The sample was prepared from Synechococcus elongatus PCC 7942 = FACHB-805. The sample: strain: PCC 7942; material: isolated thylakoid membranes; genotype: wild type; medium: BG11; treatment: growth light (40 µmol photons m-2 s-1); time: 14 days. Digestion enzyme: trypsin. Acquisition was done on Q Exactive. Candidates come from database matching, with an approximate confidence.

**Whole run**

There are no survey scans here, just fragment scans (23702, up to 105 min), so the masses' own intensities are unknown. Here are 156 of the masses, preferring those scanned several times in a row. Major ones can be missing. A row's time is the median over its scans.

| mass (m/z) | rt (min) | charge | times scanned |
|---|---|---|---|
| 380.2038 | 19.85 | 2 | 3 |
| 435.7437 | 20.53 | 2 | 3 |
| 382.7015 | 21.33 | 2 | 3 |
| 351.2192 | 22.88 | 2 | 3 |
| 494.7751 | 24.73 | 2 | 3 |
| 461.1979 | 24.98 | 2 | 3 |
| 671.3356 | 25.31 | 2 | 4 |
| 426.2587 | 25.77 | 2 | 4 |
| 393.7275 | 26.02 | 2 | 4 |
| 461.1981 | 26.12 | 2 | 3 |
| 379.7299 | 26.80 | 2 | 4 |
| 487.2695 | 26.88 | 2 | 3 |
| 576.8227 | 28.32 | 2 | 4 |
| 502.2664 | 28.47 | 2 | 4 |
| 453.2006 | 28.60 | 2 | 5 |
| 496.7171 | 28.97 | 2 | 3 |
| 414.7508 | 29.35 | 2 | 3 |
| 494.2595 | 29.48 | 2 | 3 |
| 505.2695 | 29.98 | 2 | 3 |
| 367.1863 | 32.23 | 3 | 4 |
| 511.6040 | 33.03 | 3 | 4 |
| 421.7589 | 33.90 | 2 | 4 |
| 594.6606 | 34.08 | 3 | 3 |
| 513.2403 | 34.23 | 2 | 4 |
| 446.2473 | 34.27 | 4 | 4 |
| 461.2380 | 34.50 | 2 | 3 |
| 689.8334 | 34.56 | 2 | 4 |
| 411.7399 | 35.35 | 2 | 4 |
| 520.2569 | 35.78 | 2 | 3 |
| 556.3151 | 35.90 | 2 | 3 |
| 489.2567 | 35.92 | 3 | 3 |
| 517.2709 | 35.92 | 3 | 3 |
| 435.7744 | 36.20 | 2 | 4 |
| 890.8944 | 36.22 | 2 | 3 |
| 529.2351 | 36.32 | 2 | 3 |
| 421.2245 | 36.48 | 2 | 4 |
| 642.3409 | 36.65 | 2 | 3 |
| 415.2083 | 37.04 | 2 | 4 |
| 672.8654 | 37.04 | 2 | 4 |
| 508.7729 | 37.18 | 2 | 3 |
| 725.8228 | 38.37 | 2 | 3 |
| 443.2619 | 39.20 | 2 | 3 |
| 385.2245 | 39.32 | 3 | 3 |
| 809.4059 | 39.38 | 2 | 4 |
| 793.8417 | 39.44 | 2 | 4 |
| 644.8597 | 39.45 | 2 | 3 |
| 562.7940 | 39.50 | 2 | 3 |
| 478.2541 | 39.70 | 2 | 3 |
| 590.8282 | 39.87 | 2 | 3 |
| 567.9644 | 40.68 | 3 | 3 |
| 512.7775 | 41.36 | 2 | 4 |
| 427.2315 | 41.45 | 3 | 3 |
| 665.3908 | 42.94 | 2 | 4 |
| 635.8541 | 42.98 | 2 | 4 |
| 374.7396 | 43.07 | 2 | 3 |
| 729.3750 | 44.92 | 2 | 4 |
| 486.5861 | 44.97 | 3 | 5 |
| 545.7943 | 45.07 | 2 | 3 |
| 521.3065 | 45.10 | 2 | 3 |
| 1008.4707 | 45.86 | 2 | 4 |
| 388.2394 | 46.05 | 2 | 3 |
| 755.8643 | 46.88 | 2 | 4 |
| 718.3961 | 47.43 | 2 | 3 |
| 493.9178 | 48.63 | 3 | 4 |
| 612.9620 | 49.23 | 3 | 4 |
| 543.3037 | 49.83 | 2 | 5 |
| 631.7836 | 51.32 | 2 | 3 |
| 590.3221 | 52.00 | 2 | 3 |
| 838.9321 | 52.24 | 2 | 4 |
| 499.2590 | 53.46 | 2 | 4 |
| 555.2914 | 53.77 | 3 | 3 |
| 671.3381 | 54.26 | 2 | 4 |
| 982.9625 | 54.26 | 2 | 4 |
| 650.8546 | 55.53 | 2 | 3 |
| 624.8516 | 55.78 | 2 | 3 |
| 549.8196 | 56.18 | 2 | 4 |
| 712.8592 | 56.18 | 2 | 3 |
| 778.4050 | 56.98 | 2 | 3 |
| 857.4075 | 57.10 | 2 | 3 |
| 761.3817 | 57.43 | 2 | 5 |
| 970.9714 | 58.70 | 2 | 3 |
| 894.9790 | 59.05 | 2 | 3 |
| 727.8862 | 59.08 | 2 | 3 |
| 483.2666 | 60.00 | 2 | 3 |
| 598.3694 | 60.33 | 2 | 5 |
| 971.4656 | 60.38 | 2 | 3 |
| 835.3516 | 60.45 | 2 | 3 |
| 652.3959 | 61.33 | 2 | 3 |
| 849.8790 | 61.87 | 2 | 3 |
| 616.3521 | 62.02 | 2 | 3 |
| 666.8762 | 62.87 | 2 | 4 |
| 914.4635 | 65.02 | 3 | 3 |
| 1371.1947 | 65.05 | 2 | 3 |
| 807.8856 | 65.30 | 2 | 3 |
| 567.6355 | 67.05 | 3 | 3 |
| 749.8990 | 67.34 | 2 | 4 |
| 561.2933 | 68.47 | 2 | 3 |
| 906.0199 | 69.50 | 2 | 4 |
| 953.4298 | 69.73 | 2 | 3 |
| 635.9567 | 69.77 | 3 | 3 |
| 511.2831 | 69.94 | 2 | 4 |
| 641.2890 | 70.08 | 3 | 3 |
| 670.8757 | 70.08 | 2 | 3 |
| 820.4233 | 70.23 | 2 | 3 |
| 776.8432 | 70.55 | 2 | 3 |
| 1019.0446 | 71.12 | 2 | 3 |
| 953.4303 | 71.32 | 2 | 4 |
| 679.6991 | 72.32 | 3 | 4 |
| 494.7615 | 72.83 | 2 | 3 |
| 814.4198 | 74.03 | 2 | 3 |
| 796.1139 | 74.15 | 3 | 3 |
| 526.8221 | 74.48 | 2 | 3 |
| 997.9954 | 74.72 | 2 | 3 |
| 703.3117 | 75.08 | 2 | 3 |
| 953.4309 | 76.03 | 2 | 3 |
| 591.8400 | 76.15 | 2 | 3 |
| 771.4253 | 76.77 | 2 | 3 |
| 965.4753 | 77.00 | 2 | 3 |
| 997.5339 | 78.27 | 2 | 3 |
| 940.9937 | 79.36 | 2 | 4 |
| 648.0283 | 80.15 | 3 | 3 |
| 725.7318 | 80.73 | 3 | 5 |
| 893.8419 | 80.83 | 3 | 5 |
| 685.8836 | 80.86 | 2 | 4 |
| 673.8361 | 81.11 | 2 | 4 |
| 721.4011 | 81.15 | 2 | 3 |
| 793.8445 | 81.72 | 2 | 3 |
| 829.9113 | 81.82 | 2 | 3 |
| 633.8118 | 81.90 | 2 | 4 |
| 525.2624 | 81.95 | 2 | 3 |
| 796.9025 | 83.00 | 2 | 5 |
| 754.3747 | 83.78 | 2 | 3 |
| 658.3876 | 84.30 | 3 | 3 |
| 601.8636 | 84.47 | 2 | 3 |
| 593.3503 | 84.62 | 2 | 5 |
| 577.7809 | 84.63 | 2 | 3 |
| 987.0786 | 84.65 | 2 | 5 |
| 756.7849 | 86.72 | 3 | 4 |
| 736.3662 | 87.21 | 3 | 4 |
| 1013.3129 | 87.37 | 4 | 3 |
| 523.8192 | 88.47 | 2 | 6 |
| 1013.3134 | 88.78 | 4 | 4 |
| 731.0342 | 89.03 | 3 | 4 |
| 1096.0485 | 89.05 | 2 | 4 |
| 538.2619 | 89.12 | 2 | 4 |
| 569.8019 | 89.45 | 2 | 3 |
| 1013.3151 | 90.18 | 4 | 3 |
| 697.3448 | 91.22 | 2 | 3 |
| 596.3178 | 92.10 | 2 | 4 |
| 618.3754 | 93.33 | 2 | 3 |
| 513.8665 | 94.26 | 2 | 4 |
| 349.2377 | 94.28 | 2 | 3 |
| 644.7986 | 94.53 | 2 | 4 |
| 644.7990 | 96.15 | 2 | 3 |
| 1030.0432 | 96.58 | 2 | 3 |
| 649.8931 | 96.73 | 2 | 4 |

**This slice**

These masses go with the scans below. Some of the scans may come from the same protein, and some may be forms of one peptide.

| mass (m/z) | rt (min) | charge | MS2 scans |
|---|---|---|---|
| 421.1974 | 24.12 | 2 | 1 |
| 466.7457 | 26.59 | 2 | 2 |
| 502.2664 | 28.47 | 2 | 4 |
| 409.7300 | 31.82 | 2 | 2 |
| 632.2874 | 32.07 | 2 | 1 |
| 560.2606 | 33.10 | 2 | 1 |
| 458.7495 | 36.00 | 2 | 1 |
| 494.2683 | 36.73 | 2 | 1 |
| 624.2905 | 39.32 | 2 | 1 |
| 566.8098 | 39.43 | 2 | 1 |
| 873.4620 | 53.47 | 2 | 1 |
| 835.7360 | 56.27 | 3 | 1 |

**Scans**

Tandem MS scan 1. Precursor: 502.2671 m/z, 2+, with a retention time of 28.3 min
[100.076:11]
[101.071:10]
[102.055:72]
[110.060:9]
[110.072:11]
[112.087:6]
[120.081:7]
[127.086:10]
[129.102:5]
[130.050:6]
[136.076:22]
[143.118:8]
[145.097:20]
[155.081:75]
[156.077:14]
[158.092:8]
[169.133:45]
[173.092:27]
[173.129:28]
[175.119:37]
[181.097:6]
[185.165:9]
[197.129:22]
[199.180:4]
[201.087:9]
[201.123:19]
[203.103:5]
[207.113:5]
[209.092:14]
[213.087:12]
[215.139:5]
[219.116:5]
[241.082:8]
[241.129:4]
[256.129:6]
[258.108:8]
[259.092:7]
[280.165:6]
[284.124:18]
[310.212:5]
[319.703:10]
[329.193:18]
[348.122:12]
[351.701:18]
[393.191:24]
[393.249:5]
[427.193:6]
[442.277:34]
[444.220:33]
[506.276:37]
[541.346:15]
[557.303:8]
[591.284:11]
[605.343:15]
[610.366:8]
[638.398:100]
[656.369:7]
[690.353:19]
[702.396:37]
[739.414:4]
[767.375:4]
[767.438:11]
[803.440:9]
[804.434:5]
Assigned peaks: y1 (175.12), y3 (393.19), y4 (506.28), y5 (605.34), y6 (702.40), y6²⁺ (351.70), b2 (173.09), y1-NH3 (158.09), y3-CH4SO (329.19), y4-CH4SO (442.28), y5-CH4SO (541.35), y6-CH4SO (638.40), y6-CH4SO²⁺ (319.70), y7-CH4SO (767.44), b2-H2O (155.08), b3-H2O (284.12), a2 (145.10), internal PVL (310.21), E immonium (102.06), R-NH3 immonium (112.09)
What it could be:
- ATEPVLAM(ox)R 99%
Source protein: Photosystem II CP43 reaction center protein (psbC, P11004)

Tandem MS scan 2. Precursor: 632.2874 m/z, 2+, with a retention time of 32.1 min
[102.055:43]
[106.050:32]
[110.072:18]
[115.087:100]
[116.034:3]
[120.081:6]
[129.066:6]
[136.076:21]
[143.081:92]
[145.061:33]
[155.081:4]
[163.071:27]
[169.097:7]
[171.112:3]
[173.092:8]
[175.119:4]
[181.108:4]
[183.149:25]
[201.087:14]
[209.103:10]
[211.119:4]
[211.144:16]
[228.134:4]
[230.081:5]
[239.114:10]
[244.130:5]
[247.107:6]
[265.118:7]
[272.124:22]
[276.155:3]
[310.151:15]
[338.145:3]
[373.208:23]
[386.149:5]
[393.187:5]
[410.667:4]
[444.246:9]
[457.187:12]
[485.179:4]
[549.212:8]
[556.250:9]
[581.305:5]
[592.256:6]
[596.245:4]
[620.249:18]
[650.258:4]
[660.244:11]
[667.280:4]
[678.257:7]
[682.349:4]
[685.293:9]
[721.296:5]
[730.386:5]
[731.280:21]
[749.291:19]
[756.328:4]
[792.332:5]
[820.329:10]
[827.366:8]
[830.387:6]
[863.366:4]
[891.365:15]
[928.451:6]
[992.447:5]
Assigned peaks: y1 (106.05), y2 (163.07), y3 (276.16), y4 (373.21), y5 (444.25), y6 (581.31), y7 (682.35), y9 (992.45), b2 (143.08), b3 (272.12), b7 (820.33), b7²⁺ (410.67), b8 (891.37), y2-H2O (145.06), y9-CH4SO (928.45), b7-CH4SO (756.33), b8-CH4SO (827.37), a2 (115.09), a3 (244.13), a7 (792.33), a8 (863.37), internal AP (169.10), internal LG (171.11), internal AE-CO (173.09), internal HA-CO (181.11), internal PL-CO (183.15), internal AE (201.09), internal HA (209.10), internal TH-CO (211.12), internal PL (211.14), internal TH (239.11), internal THA (310.15), internal M(ox)TH (386.15), internal M(ox)THA (457.19), internal YM(ox)TH (549.21), E immonium (102.06), H immonium (110.07), Y immonium (136.08)
What it could be:
- AAEYM(ox)THAPLGS 99%
Source protein: Photosystem II CP43 reaction center protein (psbC, P11004)

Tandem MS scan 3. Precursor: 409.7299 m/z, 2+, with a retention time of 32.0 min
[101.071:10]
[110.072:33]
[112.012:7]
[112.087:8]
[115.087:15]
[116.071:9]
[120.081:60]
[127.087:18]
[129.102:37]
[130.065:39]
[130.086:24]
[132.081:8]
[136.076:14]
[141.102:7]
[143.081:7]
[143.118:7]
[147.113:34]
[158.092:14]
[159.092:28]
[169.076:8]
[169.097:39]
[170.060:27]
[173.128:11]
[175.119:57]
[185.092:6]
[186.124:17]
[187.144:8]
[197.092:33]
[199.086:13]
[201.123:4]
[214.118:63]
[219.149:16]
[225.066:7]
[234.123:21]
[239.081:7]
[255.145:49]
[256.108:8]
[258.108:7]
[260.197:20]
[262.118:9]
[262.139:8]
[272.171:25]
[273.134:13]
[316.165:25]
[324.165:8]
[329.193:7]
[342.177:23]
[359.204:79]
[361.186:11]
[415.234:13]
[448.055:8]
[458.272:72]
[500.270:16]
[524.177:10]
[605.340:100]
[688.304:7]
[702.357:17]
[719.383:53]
Assigned peaks: y1 (175.12), y2 (272.17), y3 (359.20), y4 (458.27), y5 (605.34), y6 (719.38), b2 (214.12), b3 (361.19), y1-NH3 (158.09), y2-NH3 (255.15), y3-NH3 (342.18), y6-NH3 (702.36), b2-NH3 (197.09), a2 (186.12), internal SP (185.09), internal NF-CO (234.12), internal NF (262.12), R-NH3 immonium (112.09), F immonium (120.08)
What it could be:
- VNFVSPR 99%
Source protein: Photosystem II CP43 reaction center protein (psbC, P11004)

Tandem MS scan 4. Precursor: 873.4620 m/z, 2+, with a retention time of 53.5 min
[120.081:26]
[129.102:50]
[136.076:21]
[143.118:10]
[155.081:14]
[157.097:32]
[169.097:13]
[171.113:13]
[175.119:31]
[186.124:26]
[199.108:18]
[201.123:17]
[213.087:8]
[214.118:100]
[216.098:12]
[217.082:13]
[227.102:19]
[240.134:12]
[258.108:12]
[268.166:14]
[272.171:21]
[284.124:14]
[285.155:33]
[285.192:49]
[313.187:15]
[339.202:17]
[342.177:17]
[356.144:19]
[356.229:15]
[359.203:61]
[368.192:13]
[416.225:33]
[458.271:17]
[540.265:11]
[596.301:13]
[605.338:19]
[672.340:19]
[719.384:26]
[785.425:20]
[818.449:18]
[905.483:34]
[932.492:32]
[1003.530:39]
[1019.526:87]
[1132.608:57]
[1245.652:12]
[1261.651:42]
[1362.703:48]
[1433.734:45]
Relative to scan 3, the neutral mass is about 927.46 Da heavier. Recurring here: that scan's y1, y2, y3, y4, y5 and y6.
Assigned peaks: y1 (175.12), y2 (272.17), y3 (359.20), y4 (458.27), y5 (605.34), y6 (719.38), y7 (818.45), y8 (905.48), y9 (1019.53), y10 (1132.61), y11 (1261.65), y12 (1362.70), y13 (1433.73), b2 (157.10), b3 (214.12), b4 (313.19), y3-NH3 (342.18), b7-H2O (596.30), a2 (129.10), a3 (186.12), a4 (285.19), internal VA-CO (143.12), internal VA (171.11), internal GGVA (285.16), F immonium (120.08)
What it could be:
- VGGVATEINSVNFVSPR 99%
Source protein: Photosystem II CP43 reaction center protein (psbC, P11004)

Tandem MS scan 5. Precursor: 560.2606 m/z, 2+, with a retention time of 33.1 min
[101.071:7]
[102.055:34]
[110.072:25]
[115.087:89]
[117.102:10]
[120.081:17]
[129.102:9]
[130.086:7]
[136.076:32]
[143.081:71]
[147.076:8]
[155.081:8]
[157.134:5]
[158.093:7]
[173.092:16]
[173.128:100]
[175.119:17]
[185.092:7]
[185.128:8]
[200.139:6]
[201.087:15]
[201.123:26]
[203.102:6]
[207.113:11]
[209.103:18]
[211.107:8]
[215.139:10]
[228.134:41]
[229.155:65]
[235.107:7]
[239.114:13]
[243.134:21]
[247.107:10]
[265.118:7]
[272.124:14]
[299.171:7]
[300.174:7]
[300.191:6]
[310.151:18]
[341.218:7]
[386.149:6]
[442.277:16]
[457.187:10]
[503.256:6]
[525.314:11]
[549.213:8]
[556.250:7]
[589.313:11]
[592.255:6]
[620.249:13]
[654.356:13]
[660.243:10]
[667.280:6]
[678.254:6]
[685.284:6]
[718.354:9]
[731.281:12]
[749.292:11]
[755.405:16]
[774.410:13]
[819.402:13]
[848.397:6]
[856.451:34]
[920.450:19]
Assigned peaks: y2 (229.16), y3 (300.19), y7 (848.40), b2 (143.08), b3 (272.12), a2 (115.09), internal THA (310.15), internal M(ox)TH (386.15), internal M(ox)THA (457.19), internal YM(ox)TH (549.21), E immonium (102.06), H immonium (110.07), Y immonium (136.08)
What it could be:
- AAEYM(ox)THAPL 35%
Source protein: Photosystem II CP43 reaction center protein (psbC, P11004), if the peptide is right

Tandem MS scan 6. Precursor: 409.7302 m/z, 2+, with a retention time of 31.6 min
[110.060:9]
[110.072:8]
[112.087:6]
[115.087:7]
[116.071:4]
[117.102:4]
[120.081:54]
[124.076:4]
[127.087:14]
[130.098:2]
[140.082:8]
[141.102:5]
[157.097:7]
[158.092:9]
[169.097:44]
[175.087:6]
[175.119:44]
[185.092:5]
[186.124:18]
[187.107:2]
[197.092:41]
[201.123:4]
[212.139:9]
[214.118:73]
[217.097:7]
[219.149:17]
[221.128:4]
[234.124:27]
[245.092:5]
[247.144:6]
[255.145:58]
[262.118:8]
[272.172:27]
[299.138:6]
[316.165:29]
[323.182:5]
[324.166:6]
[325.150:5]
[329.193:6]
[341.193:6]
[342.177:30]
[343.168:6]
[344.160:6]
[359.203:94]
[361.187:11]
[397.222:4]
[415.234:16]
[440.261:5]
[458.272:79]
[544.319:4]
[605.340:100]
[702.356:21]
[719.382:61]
Same precursor as scan 3 and at about the same time. Recurring here: scan 3's b2, b3, y1, y2, y3, y4, y5 and y6.
Assigned peaks: y1 (175.12), y2 (272.17), y3 (359.20), y4 (458.27), y5 (605.34), y6 (719.38), b2 (214.12), b3 (361.19), y1-NH3 (158.09), y2-NH3 (255.15), y3-H2O (341.19), y3-NH3 (342.18), y4-H2O (440.26), y4-NH3²⁺ (221.13), y6-NH3 (702.36), b2-NH3 (197.09), b3-NH3 (344.16), a2 (186.12), internal SP-CO (157.10), internal VS-H2O (169.10), internal SP (185.09), internal VS (187.11), internal FV-CO (219.15), internal NF-CO (234.12), internal FV (247.14), internal NF (262.12), R-NH3 immonium (112.09), F immonium (120.08)
What it could be:
- VNFVSPR 99%
Source protein: Photosystem II CP43 reaction center protein (psbC, P11004)

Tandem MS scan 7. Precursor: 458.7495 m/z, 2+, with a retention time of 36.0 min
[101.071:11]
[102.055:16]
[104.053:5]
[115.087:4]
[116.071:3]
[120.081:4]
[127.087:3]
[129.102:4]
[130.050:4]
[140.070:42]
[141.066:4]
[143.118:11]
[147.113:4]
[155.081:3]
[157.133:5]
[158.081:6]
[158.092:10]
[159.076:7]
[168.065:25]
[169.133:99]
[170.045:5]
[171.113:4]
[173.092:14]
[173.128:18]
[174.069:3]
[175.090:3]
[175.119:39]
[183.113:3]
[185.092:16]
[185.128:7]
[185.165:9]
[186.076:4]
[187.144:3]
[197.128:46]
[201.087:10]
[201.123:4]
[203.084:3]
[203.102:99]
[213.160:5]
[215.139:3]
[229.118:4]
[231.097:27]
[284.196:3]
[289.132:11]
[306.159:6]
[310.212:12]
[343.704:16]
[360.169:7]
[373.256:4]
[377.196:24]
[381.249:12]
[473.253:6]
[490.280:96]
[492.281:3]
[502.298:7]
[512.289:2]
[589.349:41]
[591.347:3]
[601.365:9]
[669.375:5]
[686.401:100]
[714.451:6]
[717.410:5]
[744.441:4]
Assigned peaks: y1 (175.12), y2 (306.16), y3 (377.20), y4 (490.28), y5 (589.35), y6 (686.40), y6²⁺ (343.70), b2 (231.10), y1-NH3 (158.09), y2-NH3 (289.13), y3-NH3 (360.17), y4-NH3 (473.25), y6-NH3 (669.38), a2 (203.10), internal LA-CO (157.13), internal PV-CO (169.13), internal AM-CO (175.09), internal LA (185.13), internal VL-CO (185.17), internal PV (197.13), internal AM (203.08), internal VL (213.16), internal VLA (284.20), internal PVL (310.21), internal PVLA (381.25), internal PVLAM (512.29), E immonium (102.06), M immonium (104.05)
What it could be:
- TEPVLAMR 99%
Source protein: Photosystem II CP43 reaction center protein (psbC, P11004)

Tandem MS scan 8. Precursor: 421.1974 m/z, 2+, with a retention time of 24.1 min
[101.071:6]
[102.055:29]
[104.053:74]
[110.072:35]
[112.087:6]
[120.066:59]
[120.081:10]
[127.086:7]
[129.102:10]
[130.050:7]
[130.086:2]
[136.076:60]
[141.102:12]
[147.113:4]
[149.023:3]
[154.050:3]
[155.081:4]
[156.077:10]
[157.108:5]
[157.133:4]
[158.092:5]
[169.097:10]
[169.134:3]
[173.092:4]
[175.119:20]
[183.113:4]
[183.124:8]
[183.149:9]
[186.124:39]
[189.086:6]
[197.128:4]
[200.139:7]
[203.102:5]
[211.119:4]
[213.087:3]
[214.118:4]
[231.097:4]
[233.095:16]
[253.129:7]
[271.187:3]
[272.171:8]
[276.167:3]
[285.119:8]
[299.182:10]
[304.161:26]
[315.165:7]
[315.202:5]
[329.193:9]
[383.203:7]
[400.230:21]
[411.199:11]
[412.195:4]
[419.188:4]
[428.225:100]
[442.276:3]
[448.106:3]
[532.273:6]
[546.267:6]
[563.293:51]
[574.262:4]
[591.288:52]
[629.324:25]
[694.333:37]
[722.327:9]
Assigned peaks: y1 (120.07), b3 (299.18), b4 (428.23), b5 (591.29), b6 (722.33), y1-H2O (102.06), y2-H2O (233.10), b2-NH3 (211.12), b4-NH3 (411.20), b5-NH3 (574.26), a3 (271.19), a4 (400.23), a5 (563.29), a6 (694.33), precursor-H2O²⁺ (412.20), M immonium (104.05), R-NH3 immonium (112.09), Y immonium (136.08)
What it could be:
- RAAEYMT 90%
Source protein: Photosystem II CP43 reaction center protein (psbC, P11004)

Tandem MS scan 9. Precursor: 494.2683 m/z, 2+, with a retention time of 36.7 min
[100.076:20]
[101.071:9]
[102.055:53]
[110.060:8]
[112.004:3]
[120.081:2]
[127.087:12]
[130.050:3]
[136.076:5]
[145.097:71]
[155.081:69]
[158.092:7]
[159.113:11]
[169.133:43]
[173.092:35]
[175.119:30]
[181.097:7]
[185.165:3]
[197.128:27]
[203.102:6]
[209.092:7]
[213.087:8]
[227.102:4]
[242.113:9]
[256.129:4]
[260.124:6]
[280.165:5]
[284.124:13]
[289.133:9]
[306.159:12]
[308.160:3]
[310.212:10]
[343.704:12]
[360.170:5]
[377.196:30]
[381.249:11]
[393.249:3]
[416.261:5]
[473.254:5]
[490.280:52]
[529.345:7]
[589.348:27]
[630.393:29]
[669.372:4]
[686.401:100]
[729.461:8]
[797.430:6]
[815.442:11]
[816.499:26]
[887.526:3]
Compared with scan 1, the neutral mass is about 16.00 Da lighter. Recurring here: that scan's b2 and y1. Moved by the same mass, divided by the ion's charge: that scan's y3 to 377.20, y4 to 490.28, y5 to 589.35, y6 to 686.40, y6²⁺ to 343.70.
Assigned peaks: y1 (175.12), y2 (306.16), y3 (377.20), y4 (490.28), y5 (589.35), y6 (686.40), y6²⁺ (343.70), y7 (815.44), b2 (173.09), y1-NH3 (158.09), y2-NH3 (289.13), y3-NH3 (360.17), y4-NH3 (473.25), y6-NH3 (669.37), y7-H2O (797.43), b2-H2O (155.08), b3-H2O (284.12), a2 (145.10), internal PV-CO (169.13), internal PV (197.13), internal EP-H2O (209.09), internal EP (227.10), internal PVL (310.21), internal PVLA (381.25), E immonium (102.06)
What it could be:
- ATEPVLAMR 99%
Source protein: Photosystem II CP43 reaction center protein (psbC, P11004)

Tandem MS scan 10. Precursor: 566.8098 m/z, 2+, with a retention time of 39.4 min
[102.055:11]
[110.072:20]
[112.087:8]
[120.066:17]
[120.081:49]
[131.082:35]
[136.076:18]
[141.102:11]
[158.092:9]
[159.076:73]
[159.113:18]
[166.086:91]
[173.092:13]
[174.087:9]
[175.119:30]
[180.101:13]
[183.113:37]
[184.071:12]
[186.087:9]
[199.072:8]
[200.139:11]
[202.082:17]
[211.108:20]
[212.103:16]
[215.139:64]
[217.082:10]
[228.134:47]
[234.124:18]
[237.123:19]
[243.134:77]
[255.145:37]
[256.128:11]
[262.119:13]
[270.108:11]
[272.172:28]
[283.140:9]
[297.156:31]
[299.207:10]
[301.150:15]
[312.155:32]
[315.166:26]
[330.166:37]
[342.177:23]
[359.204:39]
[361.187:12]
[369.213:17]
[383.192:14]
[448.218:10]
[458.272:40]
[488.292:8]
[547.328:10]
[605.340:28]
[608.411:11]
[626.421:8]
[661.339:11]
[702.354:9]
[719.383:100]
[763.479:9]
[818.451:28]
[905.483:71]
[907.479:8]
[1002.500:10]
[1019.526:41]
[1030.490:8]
Against scan 6, the neutral mass is about 314.16 Da heavier. Recurring here: that scan's y1, y2, y3, y4, y5 and y6.
Assigned peaks: y1 (175.12), y2 (272.17), y3 (359.20), y4 (458.27), y5 (605.34), y6 (719.38), y7 (818.45), y8 (905.48), y9 (1019.53), b2 (228.13), b3 (315.17), y1-NH3 (158.09), y2-NH3 (255.15), y3-NH3 (342.18), y6-NH3 (702.35), y9-NH3 (1002.50), b2-NH3 (211.11), b3-H2O (297.16), a2 (200.14), internal NS-CO (174.09), internal NS-H2O (184.07), internal NS (202.08), internal NF-CO (234.12), internal NF (262.12), internal NSV-H2O (283.14), internal NSV (301.15), internal VNF (361.19), internal SVNF (448.22), R-NH3 immonium (112.09), F immonium (120.08)
What it could be:
- INSVNFVSPR 99%
Source protein: Photosystem II CP43 reaction center protein (psbC, P11004)

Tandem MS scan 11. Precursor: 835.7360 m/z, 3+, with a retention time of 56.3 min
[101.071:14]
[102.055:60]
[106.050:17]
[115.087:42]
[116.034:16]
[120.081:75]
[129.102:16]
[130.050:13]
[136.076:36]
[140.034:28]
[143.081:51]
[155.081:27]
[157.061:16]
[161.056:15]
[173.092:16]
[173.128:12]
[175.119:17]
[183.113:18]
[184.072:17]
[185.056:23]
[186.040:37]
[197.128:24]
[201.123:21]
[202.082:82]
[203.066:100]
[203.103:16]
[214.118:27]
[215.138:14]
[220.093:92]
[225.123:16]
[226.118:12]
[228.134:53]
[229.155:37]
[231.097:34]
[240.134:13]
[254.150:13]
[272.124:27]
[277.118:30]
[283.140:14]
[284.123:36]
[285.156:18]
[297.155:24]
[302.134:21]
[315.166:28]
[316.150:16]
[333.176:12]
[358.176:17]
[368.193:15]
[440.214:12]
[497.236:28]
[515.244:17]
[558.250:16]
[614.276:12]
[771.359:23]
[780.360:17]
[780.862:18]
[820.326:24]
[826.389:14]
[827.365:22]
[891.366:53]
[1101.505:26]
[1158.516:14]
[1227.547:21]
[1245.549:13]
Against scan 2, this peptide measures about 1241.63 Da heavier. The peaks in common include scan 2's b2, b3, b7, b8 and y1.
Assigned peaks: y1 (106.05), y2 (220.09), y3 (333.18), b2 (143.08), b3 (272.12), b7 (820.33), b8 (891.37), b10 (1101.51), b11 (1158.52), b12 (1245.55), b15²⁺ (780.36), y2-H2O (202.08), y2-NH3 (203.07), y3-H2O (315.17), y3-NH3 (316.15), b8-CH4SO (827.37), b12-H2O (1227.55), b12-H2O²⁺ (614.28), b15-H2O²⁺ (771.36), a2 (115.09), internal AT-H2O (155.08), internal AT (173.09), internal SL-CO (173.13), internal SL-H2O (183.11), internal SL (201.12), internal TE-CO (203.10), internal VGG (214.12), internal LN (228.13), internal TE (231.10), internal ATE-H2O (284.12), internal GGVA (285.16), internal ATE (302.13), E immonium (102.06), Y immonium (136.08), b15²⁺ 13C (780.86)
What it could be:
- AAEYM(ox)THAPLGSLNSVGGVATEINS 90%
Source protein: Photosystem II CP43 reaction center protein (psbC, P11004)

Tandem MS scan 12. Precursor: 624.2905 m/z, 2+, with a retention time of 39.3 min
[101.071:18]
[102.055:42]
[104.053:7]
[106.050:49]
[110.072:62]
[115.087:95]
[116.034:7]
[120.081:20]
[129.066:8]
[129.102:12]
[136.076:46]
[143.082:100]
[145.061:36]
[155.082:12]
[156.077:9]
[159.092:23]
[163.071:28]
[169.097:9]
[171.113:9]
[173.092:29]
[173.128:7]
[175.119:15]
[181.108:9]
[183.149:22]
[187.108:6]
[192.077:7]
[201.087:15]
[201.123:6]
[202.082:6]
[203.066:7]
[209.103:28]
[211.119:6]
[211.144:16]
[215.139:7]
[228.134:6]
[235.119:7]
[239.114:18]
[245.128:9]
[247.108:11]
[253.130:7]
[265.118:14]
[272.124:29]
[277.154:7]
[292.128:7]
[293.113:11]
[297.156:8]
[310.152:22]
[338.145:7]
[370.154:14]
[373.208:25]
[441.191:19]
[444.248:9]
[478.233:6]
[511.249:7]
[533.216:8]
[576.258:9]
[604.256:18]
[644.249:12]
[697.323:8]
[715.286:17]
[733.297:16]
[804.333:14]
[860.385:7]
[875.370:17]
Relative to scan 2, the neutral mass is about 15.99 Da lighter. Shared peaks include scan 2's b2, b3, y1, y2, y4 and y5. Shifted by that mass: scan 2's b7 to 804.33, b8 to 875.37.
Assigned peaks: y1 (106.05), y2 (163.07), y4 (373.21), y5 (444.25), b2 (143.08), b3 (272.12), b7 (804.33), b8 (875.37), y2-H2O (145.06), a2 (115.09), internal AP (169.10), internal LG (171.11), internal AE-CO (173.09), internal HA-CO (181.11), internal PL-CO (183.15), internal AE (201.09), internal HA (209.10), internal TH-CO (211.12), internal PL (211.14), internal TH (239.11), internal EY-CO (265.12), internal EY (293.11), internal THA (310.15), internal MTH (370.15), internal MTHA (441.19), internal YMTH (533.22), E immonium (102.06), M immonium (104.05), H immonium (110.07), Y immonium (136.08)
What it could be:
- AAEYMTHAPLGS 99%
Source protein: Photosystem II CP43 reaction center protein (psbC, P11004)

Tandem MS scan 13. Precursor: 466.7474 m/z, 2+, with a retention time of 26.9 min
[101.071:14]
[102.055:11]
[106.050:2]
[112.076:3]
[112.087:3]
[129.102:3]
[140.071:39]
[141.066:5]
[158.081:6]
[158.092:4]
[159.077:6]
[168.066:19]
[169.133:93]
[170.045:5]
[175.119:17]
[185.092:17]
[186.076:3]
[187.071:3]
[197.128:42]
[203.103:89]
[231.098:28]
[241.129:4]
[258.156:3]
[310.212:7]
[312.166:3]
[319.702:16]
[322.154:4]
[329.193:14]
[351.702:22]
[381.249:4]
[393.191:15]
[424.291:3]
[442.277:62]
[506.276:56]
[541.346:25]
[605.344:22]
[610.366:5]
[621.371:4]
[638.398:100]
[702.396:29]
Relative to scan 7, this peptide measures about 16.00 Da heavier. Recurring here: scan 7's b2 and y1. Shifted by that mass: scan 7's y2 to 322.15, y3 to 393.19, y4 to 506.28, y5 to 605.34, y6 to 702.40.
Assigned peaks: y1 (175.12), y2 (322.15), y3 (393.19), y4 (506.28), y5 (605.34), y6 (702.40), y6²⁺ (351.70), b2 (231.10), y1-NH3 (158.09), y2-CH4SO (258.16), y3-CH4SO (329.19), y4-CH4SO (442.28), y5-CH4SO (541.35), y6-CH4SO (638.40), y6-CH4SO²⁺ (319.70), a2 (203.10), internal PVL (310.21), internal PVLA (381.25), E immonium (102.06), R-NH3 immonium (112.09)
What it could be:
- TEPVLAM(ox)R 99%
Source protein: Photosystem II CP43 reaction center protein (psbC, P11004)

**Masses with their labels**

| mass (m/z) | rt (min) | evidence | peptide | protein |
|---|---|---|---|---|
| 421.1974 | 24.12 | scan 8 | RAAEYMT | psbC |
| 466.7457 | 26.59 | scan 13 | TEPVLAM(ox)R | psbC |
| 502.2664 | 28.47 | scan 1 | ATEPVLAM(ox)R | psbC |
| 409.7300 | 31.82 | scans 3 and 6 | VNFVSPR | psbC |
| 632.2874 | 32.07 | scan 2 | AAEYM(ox)THAPLGS | psbC |
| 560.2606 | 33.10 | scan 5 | AAEYM(ox)THAPL (only a guess) | psbC, if the peptide is right |
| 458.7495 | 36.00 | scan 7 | TEPVLAMR | psbC |
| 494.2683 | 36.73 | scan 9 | ATEPVLAMR | psbC |
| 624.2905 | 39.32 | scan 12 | AAEYMTHAPLGS | psbC |
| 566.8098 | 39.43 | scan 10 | INSVNFVSPR | psbC |
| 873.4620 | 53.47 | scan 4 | VGGVATEINSVNFVSPR | psbC |
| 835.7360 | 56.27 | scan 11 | AAEYM(ox)THAPLGSLNSVGGVATEINS | psbC |

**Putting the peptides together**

- Scans 1, 2, 3, 4, 6, 7, 8, 9, 10, 11, 12 and 13: 8 peptides of Photosystem II CP43 reaction center protein (psbC, P11004). These scans cover residues 379-411 and 450-458 of its 461 residues. Scan 5 may belong here too.